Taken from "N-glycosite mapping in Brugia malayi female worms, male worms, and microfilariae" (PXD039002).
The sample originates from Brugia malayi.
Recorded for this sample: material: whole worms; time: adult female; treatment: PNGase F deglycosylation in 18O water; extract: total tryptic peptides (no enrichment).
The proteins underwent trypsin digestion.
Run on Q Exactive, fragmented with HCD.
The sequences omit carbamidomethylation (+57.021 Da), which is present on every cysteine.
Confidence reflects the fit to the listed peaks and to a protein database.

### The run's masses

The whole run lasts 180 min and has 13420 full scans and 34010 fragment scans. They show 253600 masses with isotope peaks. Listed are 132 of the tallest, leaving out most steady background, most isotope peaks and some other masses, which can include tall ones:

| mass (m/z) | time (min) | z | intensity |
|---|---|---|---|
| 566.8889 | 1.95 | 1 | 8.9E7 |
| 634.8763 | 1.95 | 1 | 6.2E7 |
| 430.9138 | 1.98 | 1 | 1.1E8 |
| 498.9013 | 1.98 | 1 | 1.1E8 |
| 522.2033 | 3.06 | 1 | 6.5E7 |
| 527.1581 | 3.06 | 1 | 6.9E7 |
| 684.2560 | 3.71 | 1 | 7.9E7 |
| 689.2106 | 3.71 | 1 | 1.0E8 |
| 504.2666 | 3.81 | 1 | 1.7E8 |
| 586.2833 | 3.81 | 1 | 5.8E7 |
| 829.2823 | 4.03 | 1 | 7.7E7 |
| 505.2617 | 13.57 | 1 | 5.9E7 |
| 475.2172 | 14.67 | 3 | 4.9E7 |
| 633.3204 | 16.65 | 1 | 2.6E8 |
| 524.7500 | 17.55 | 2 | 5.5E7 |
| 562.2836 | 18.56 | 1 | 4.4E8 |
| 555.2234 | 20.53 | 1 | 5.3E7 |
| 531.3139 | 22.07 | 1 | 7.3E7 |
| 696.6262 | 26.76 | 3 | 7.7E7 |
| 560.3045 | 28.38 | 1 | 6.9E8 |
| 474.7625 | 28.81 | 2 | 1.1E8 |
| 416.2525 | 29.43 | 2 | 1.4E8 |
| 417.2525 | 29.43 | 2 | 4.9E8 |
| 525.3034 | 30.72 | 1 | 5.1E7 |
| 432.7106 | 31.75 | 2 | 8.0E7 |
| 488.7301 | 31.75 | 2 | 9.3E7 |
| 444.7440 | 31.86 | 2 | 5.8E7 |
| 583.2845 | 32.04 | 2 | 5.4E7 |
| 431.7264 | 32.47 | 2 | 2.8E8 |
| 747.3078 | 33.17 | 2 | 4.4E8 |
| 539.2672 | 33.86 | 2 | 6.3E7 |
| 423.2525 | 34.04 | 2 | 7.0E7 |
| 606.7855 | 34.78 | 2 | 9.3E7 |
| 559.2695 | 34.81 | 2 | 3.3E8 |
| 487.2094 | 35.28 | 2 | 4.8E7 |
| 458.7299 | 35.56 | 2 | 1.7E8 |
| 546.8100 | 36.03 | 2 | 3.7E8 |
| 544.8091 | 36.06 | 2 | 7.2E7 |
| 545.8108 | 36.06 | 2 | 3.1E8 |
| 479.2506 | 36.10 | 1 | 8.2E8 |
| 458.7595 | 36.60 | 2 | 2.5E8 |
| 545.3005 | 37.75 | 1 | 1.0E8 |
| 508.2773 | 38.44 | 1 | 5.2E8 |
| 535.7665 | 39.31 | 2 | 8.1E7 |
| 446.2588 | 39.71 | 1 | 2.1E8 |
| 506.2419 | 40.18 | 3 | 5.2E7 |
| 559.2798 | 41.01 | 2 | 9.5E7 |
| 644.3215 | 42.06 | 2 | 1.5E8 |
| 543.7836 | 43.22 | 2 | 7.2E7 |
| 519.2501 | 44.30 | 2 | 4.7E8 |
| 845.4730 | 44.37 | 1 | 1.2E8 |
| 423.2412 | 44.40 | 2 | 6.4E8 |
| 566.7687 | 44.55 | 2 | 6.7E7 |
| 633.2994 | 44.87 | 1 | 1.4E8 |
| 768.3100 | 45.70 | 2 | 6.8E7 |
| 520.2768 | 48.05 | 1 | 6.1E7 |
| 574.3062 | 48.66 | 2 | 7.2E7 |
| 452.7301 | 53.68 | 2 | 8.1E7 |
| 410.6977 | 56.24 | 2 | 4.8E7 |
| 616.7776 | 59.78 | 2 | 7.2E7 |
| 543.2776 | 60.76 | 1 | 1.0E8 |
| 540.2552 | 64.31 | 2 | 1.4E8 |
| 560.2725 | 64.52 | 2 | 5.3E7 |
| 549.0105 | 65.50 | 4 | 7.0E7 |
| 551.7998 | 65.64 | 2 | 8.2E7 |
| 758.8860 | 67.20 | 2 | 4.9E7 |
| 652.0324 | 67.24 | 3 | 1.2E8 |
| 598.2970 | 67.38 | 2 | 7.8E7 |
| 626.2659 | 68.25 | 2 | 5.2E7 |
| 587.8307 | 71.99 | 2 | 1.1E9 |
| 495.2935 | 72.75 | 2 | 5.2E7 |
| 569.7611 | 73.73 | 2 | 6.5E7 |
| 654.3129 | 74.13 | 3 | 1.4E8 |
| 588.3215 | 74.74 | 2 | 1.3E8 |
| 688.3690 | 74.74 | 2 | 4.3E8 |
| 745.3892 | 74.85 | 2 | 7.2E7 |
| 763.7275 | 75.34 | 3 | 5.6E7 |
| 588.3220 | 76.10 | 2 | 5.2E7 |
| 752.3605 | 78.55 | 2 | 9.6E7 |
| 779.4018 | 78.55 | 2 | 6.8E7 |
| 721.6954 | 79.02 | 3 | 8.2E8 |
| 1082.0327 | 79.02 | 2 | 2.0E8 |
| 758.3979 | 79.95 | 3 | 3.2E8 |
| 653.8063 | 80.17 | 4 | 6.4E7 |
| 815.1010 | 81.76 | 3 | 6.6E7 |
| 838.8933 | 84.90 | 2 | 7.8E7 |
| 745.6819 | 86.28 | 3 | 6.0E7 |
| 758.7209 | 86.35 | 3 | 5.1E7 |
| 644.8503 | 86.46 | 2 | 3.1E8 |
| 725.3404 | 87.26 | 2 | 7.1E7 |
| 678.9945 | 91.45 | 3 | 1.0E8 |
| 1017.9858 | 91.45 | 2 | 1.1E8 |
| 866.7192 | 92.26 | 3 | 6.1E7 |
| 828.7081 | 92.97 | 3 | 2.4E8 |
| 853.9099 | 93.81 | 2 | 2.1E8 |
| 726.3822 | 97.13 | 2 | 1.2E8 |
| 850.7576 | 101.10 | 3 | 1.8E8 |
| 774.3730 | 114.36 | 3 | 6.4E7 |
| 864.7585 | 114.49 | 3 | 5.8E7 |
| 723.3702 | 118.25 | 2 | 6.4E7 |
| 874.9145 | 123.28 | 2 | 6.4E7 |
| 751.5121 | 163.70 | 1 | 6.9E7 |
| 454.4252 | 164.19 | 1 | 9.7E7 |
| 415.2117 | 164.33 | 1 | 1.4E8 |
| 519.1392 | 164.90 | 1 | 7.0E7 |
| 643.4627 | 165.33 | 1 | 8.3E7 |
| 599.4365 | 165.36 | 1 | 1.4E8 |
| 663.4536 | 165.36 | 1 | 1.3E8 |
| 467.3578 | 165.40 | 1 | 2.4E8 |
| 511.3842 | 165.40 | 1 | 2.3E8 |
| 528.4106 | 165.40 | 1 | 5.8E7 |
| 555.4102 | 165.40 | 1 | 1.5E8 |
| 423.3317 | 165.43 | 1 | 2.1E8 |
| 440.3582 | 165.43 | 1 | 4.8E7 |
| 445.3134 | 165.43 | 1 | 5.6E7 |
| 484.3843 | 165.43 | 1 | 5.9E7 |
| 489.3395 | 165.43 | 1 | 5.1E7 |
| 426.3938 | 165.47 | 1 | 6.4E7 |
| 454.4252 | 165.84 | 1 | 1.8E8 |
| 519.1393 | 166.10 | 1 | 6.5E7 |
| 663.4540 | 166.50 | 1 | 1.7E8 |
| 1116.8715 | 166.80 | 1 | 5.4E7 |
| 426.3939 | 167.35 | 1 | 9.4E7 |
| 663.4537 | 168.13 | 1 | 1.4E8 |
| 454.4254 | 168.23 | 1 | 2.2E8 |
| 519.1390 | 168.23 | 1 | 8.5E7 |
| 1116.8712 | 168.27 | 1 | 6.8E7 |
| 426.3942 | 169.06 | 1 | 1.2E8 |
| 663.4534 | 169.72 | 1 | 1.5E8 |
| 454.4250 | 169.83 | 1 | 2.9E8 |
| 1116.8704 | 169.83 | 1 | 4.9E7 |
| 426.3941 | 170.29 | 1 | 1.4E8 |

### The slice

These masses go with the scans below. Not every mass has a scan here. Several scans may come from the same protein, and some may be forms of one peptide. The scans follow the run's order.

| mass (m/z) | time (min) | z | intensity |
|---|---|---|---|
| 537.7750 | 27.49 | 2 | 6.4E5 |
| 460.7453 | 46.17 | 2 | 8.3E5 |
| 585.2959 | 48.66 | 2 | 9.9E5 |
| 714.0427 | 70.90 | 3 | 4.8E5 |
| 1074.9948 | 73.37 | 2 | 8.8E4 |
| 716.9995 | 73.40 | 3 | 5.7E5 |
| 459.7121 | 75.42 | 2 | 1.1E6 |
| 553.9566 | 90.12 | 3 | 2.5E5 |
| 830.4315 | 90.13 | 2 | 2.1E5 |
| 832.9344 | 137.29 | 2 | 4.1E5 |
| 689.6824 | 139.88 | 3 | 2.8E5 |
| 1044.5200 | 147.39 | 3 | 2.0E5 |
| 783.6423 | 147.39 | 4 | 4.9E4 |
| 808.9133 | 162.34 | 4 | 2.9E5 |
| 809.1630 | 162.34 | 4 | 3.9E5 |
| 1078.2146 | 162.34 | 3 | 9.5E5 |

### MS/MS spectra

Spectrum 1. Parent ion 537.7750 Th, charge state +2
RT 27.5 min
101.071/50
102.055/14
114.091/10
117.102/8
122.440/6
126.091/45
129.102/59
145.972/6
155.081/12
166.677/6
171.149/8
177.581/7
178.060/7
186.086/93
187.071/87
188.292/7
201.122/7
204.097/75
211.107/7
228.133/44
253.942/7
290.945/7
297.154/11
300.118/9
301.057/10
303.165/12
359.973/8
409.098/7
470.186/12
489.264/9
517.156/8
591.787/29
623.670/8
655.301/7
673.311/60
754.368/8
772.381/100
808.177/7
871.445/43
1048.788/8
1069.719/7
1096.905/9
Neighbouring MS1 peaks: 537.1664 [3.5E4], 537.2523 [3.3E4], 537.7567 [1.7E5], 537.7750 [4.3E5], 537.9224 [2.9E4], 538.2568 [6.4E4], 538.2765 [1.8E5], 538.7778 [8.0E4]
Annotated peaks:
imm Q: 101.071
imm E: 102.055
y_2-H2O: 186.086
y_2-NH3: 187.071
y_2: 204.097
internal VQ: 228.133
b_3-H2O: 297.154
y_3: 303.165
b_7-H2O: 655.301
b_7: 673.311
b_8-H2O: 754.368
b_8: 772.381
b_9: 871.445
Ranked matches:
1) GKEDSGVVVQG	0.90
Source protein: Protein RER1 (Bma-rer-1, A0A0J9Y3U2)

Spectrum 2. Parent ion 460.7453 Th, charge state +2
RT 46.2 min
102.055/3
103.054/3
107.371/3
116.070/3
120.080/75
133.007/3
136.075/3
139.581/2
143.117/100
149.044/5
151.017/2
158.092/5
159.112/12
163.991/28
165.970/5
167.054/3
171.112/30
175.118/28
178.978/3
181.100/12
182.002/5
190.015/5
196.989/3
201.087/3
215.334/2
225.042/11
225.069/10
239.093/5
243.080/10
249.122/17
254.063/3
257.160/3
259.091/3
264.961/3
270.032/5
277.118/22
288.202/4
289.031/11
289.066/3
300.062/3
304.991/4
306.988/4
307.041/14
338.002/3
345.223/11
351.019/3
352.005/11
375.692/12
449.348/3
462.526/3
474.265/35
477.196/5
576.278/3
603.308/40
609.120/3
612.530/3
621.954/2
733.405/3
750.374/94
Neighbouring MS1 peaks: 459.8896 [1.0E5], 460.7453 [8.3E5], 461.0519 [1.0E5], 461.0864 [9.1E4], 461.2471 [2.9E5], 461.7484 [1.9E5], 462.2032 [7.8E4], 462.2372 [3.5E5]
Annotated peaks:
imm E: 102.055
imm F: 120.080
a_2: 143.117
y_1-NH3: 158.092
b_2: 171.112
y_1: 175.118
internal EA: 201.087
internal FE-CO: 249.122
y_2-NH3: 257.160
internal EE: 259.091
internal FE: 277.118
y_3: 345.223
y_6^2: 375.692
y_4: 474.265
internal FEEA: 477.196
y_5: 603.308
y_6: 750.374
Ranked matches:
1) AVFEEAVR	0.99
Source protein: BMA-MIG-2 (bma-mig-2, A0A0K0J6Q6)

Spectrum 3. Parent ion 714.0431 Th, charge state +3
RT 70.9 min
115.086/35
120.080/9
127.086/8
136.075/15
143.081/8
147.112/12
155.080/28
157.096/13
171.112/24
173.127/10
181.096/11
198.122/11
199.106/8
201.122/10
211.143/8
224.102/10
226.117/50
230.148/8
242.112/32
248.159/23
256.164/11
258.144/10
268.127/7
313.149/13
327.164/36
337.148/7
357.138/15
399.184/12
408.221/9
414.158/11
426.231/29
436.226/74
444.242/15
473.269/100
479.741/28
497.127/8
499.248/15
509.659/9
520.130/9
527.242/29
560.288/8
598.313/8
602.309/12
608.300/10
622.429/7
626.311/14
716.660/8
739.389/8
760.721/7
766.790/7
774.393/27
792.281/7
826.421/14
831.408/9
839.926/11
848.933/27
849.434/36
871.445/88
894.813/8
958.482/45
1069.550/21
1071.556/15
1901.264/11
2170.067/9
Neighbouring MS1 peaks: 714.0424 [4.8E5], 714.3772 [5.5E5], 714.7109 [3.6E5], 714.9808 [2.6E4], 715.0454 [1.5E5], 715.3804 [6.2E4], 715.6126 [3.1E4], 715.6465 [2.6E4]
Annotated peaks:
a_2: 115.086
internal PG-CO: 127.086
b_2: 143.081
y_1: 147.112
internal PG: 155.080
internal GI: 171.112
internal IS-CO: 173.127
internal TP-H2O: 181.096
internal PQ-CO: 198.122
internal TP: 199.106
internal IS: 201.122
internal PGS-H2O: 224.102
internal PQ: 226.117
y_2-H2O: 230.148
internal PGS: 242.112
y_2: 248.159
b_3: 256.164
internal PQT: 327.164
internal PGSN[Deamidated]: 357.138
internal PTAE: 399.184
internal PGSN[Deamidated]G: 414.158
b_5-H2O: 426.231
y_8^2: 436.226
b_5: 444.242
y_4: 473.269
y_9^2: 479.741
internal PGSN[Deamidated]GI: 527.242
b_7: 598.313
y_5: 602.309
y_7: 774.393
y_17-H2O^2: 839.926
y_17^2: 848.933
y_17^2 13C: 849.434
y_8: 871.445
y_9: 958.482
b_12: 1069.550
y_10: 1071.556
Ranked matches:
1) AAISTPGSN[Deamidated]GIVISPTAEPQTK	0.90
Source protein: BMA-RAB-11.1 (bma-rab-11.1, A0A0K0JE46)

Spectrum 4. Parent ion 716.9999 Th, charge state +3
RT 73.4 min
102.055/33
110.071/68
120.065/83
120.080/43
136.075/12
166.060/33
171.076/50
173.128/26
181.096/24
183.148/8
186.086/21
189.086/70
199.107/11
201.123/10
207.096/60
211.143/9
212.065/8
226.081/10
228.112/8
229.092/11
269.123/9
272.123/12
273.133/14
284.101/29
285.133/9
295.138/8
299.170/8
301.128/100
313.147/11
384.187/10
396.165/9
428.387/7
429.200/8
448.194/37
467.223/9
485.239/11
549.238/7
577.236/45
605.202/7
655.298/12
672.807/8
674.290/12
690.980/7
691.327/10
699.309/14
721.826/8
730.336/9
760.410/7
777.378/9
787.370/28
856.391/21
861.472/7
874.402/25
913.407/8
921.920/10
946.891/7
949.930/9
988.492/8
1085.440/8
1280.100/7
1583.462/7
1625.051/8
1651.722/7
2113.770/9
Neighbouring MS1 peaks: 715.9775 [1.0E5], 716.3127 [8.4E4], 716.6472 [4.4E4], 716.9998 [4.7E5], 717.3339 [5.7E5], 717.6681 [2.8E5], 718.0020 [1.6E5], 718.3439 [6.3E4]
Annotated peaks:
y_1-H2O: 102.055
imm H: 110.071
y_1: 120.065
imm F: 120.080
imm Y: 136.075
internal IS-CO: 173.128
internal PT-H2O: 181.096
internal PI-CO: 183.148
internal NA: 186.086
y_2-H2O: 189.086
internal PT: 199.107
internal IS: 201.123
y_2: 207.096
internal PI: 211.143
internal NN: 229.092
a_2: 273.133
internal HF: 285.133
internal NPT-H2O: 295.138
b_2: 301.128
internal NPT: 313.147
internal PTNA: 384.187
b_3: 448.194
b_8-H2O^2: 485.239
a_4: 549.238
b_4: 577.236
b_11^2: 672.807
b_5: 674.290
y_7: 691.327
b_6: 787.370
b_7-H2O: 856.391
b_7: 874.402
Ranked matches:
1) YHFEPISIENNNPTNATST	0.99
Source protein: Uncharacterized protein (Bm17392, A8Q8F3)

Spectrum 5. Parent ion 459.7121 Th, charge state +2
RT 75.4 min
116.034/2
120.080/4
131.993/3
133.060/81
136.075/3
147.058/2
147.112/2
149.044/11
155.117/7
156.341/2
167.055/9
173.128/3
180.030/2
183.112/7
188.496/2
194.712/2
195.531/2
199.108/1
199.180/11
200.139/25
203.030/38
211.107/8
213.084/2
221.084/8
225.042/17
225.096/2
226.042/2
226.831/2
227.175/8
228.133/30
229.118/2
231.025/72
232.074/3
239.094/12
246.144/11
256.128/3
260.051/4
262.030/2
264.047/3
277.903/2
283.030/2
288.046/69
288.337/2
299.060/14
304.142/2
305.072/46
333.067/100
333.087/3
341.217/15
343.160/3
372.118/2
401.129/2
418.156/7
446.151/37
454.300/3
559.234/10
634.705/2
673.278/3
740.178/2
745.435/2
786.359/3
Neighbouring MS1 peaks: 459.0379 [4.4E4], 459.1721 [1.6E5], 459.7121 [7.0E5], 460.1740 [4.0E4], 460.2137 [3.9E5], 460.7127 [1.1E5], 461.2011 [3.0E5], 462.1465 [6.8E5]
Annotated peaks: no ion series assigned
Ranked matches: unidentified

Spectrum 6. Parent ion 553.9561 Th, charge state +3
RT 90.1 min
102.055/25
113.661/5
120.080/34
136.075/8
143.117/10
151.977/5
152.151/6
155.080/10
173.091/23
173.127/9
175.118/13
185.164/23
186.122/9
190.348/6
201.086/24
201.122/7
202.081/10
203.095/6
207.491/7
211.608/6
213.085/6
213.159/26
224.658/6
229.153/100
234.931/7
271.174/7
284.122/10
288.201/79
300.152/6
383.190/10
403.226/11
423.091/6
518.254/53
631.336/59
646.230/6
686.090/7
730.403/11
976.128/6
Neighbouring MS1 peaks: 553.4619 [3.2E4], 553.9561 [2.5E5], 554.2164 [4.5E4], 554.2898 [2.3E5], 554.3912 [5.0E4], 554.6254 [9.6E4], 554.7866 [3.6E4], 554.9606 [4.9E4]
Annotated peaks:
imm E: 102.055
a_2: 173.091
internal TV-CO: 173.127
y_1: 175.118
internal VI-CO: 185.164
b_2: 201.086
internal TV: 201.122
internal SN: 202.081
internal VI: 213.159
y_2-NH3: 271.174
b_3-H2O: 284.122
y_2: 288.201
b_4-H2O: 383.190
y_3: 403.226
y_4: 518.254
y_5: 631.336
y_6: 730.403
Ranked matches:
1) AETVAGLSSNVIDDLR	0.90
Source protein: Sugar phosphate phosphatase (Bm3723, A0A0H5S7J4)

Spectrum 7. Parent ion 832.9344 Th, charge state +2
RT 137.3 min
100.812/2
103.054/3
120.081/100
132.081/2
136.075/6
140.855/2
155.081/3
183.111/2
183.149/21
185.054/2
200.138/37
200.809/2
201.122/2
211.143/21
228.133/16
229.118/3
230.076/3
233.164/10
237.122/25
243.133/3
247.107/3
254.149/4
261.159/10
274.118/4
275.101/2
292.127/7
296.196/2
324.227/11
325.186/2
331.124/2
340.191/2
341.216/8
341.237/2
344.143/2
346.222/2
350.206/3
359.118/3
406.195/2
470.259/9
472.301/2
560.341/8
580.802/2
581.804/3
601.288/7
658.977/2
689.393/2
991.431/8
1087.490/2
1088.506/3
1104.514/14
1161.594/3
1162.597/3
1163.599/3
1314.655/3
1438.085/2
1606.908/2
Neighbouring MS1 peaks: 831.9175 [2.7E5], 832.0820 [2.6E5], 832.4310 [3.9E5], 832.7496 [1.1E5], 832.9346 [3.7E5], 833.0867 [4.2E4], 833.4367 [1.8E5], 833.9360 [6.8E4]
Annotated peaks:
imm F: 120.081
imm Y: 136.075
internal IP-CO: 183.149
a_2: 200.138
internal DI-CO: 201.122
internal IP: 211.143
b_2: 228.133
internal DI: 229.118
internal LF-CO: 233.164
y_2: 237.122
internal LE: 243.133
internal LF: 261.159
internal YQ: 292.127
internal IPI: 324.227
b_3: 341.216
internal DDI: 344.143
y_3: 350.206
internal QDD: 359.118
internal LEY: 406.195
b_4: 470.259
y_5: 560.341
b_8: 991.431
b_9-NH3: 1087.490
b_9: 1104.514
b_11: 1314.655
Ranked matches:
1) NILEYQDDIPILFA at M+1	0.99
Source protein: BMA-VHA-14 (bma-vha-14, A0A0K0IZD9)

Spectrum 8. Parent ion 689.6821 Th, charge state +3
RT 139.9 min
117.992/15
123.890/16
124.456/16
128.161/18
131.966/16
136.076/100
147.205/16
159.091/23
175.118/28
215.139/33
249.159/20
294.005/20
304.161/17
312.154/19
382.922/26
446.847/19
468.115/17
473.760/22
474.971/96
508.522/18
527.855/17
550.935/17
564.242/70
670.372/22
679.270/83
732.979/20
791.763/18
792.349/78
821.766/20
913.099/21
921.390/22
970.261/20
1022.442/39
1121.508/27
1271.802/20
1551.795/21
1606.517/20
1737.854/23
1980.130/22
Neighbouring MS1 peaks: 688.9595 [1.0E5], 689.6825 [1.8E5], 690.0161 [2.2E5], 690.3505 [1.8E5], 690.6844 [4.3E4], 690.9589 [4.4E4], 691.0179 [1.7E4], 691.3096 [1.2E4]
Annotated peaks:
imm Y: 136.076
y_1: 175.118
a_2: 215.139
y_2: 304.161
y_4: 564.242
b_6: 670.372
y_5: 679.270
y_6: 792.349
y_7: 921.390
y_8: 1022.442
y_9: 1121.508
Ranked matches:
1) IENTLVYIVTELDEMER	0.99
Source protein: BMA-VHA-14 (bma-vha-14, A0A0K0IZD9)

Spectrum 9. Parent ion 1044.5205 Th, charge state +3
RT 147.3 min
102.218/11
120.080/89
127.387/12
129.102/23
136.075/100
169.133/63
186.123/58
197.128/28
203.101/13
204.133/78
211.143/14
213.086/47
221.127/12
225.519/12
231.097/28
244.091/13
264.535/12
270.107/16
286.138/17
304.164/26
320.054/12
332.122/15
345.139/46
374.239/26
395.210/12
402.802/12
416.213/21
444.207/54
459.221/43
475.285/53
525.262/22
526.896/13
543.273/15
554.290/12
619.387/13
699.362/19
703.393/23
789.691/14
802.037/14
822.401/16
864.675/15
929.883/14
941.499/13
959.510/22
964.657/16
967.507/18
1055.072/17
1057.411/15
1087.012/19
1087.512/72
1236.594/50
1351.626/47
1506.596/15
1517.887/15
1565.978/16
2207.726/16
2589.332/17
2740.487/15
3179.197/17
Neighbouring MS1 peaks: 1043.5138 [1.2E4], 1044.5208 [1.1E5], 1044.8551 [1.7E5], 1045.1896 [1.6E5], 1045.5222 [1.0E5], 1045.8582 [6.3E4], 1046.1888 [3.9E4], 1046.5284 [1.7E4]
Annotated peaks:
imm F: 120.080
y_1-H2O: 129.102
imm Y: 136.075
internal PV-CO: 169.133
y_2-H2O: 186.123
internal PV: 197.128
a_2: 203.101
y_2: 204.133
internal LP: 211.143
b_2-H2O: 213.086
b_2: 231.097
internal EN: 244.091
internal DGP: 270.107
internal IDG: 286.138
internal GVF: 304.164
b_3: 345.139
y_4: 374.239
a_4: 416.213
b_4: 444.207
internal PVFD: 459.221
y_5: 475.285
b_5-H2O: 525.262
b_5: 543.273
b_7: 699.362
y_7: 703.393
b_9-H2O: 941.499
b_9: 959.510
y_9: 967.507
y_20^2: 1087.012
y_12: 1236.594
y_13: 1351.626
Ranked matches:
1) TENVVGVFLPVFDSYIDGPDTYDLTGLGK	0.90
Source protein: BMA-VHA-14 (bma-vha-14, A0A0K0IZD9)

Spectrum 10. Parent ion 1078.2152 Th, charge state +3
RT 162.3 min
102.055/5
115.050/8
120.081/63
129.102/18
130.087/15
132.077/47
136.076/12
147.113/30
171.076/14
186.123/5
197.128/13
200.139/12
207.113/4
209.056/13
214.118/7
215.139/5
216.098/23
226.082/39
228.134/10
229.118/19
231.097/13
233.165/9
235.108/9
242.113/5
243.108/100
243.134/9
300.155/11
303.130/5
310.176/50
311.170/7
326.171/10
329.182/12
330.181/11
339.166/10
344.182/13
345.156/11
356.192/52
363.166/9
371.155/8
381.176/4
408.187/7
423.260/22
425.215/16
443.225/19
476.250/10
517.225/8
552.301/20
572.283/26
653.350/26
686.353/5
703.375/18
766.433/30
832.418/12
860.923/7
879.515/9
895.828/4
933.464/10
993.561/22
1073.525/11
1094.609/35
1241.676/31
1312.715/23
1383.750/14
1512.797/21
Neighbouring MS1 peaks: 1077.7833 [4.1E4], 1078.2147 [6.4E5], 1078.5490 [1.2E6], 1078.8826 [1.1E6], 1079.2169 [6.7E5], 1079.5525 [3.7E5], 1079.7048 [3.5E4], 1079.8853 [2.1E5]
Annotated peaks:
imm E: 102.055
imm F: 120.081
y_1-H2O: 129.102
y_1-NH3: 130.087
imm Y: 136.076
y_1: 147.113
internal NV-CO: 186.123
internal LT-H2O: 197.128
internal NI-CO: 200.139
internal SF-CO: 207.113
internal NV: 214.118
internal LT: 215.139
internal TN: 216.098
b_2-NH3: 226.082
internal NI: 228.134
internal LD: 229.118
internal ET: 231.097
internal SF: 235.108
b_2: 243.108
internal IE: 243.134
internal ALD: 300.155
internal STN: 303.130
y_2: 310.176
internal QLS-H2O: 311.170
internal IET-H2O: 326.171
internal QLS: 329.182
b_3-NH3: 339.166
internal IET: 344.182
internal FTN-H2O: 345.156
b_3: 356.192
internal FTN: 363.166
y_3: 423.260
b_4-H2O: 425.215
b_4: 443.225
internal QLSF: 476.250
y_4: 552.301
b_5-H2O: 572.283
y_5: 653.350
b_6-NH3: 686.353
b_6: 703.375
y_6: 766.433
b_7: 832.418
y_7: 879.515
b_8: 933.464
y_8: 993.561
b_10-H2O: 1073.525
y_9: 1094.609
y_10: 1241.676
y_11: 1312.715
y_12: 1383.750
y_13: 1512.797
Ranked matches:
1) NQLSFIETSALDSTNVEAAFTNILTEIYK	0.99
Source protein: BMA-RAB-11.1 (bma-rab-11.1, A0A0K0JE46)

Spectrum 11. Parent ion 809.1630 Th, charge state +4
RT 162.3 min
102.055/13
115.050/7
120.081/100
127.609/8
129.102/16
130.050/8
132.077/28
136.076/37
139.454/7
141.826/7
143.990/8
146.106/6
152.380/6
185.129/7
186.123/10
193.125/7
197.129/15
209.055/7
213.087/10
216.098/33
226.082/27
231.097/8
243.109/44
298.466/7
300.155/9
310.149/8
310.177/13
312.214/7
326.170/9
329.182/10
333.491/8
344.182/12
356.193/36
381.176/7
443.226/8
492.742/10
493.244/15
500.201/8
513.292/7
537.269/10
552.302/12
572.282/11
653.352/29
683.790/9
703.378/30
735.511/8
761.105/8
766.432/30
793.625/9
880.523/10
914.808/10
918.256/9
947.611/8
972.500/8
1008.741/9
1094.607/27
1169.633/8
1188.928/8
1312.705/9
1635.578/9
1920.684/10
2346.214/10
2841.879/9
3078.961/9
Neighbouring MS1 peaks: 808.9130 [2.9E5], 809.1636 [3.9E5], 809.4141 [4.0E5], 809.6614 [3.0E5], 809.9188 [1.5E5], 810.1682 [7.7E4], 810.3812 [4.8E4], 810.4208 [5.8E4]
Annotated peaks:
imm E: 102.055
imm F: 120.081
y_1-H2O: 129.102
imm Y: 136.076
internal AL: 185.129
internal ET-H2O: 213.087
internal TN: 216.098
b_2-NH3: 226.082
internal ET: 231.097
b_2: 243.109
internal ALD: 300.155
y_2: 310.177
internal IET-H2O: 326.170
internal QLS: 329.182
internal IET: 344.182
b_3: 356.193
b_4: 443.226
y_4: 552.302
b_5-H2O: 572.282
y_5: 653.352
b_6: 703.378
y_6: 766.432
y_9: 1094.607
y_11: 1312.705
Ranked matches:
1) NQLSFIETSALDSTNVEAAFTNILTEIYK at M+1	0.90
Source protein: BMA-RAB-11.1 (bma-rab-11.1, A0A0K0JE46)

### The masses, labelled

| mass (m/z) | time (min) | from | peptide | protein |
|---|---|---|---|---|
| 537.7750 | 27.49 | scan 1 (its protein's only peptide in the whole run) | GKEDSGVVVQG | Bma-rer-1 (rests on one peptide) |
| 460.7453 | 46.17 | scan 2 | AVFEEAVR | bma-mig-2 |
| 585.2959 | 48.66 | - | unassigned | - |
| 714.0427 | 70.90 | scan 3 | AAISTPGSN[Deamidated]GIVISPTAEPQTK | bma-rab-11.1 |
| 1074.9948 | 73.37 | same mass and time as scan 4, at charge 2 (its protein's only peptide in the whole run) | YHFEPISIENNNPTNATST | Uncharacterized protein (A8Q8F3) (rests on one peptide) |
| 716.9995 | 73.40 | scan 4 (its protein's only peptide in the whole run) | YHFEPISIENNNPTNATST | Uncharacterized protein (A8Q8F3) (rests on one peptide) |
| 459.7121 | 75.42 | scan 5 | unassigned | - |
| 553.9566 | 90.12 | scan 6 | AETVAGLSSNVIDDLR | Sugar phosphate phosphatase (A0A0H5S7J4) |
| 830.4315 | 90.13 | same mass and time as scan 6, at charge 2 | AETVAGLSSNVIDDLR | Sugar phosphate phosphatase (A0A0H5S7J4) |
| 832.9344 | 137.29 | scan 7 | NILEYQDDIPILFA at M+1 | bma-vha-14 |
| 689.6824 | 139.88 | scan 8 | IENTLVYIVTELDEMER | bma-vha-14 |
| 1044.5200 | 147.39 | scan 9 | TENVVGVFLPVFDSYIDGPDTYDLTGLGK | bma-vha-14 |
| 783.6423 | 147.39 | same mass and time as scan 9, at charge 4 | TENVVGVFLPVFDSYIDGPDTYDLTGLGK | bma-vha-14 |
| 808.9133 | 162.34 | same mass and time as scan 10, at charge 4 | NQLSFIETSALDSTNVEAAFTNILTEIYK | bma-rab-11.1 |
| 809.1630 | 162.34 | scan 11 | NQLSFIETSALDSTNVEAAFTNILTEIYK at M+1 | bma-rab-11.1 |
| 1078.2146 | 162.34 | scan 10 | NQLSFIETSALDSTNVEAAFTNILTEIYK | bma-rab-11.1 |

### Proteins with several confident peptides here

- Scans 3, 10 and 11: 2 peptides of BMA-RAB-11.1 (bma-rab-11.1, A0A0K0JE46). These scans cover residues 146-174 and 187-208 of its 215 residues.
- Scans 7, 8 and 9: 3 peptides of BMA-VHA-14 (bma-vha-14, A0A0K0IZD9). These scans cover residues 100-128, 182-198 and 238-251 of its 251 residues.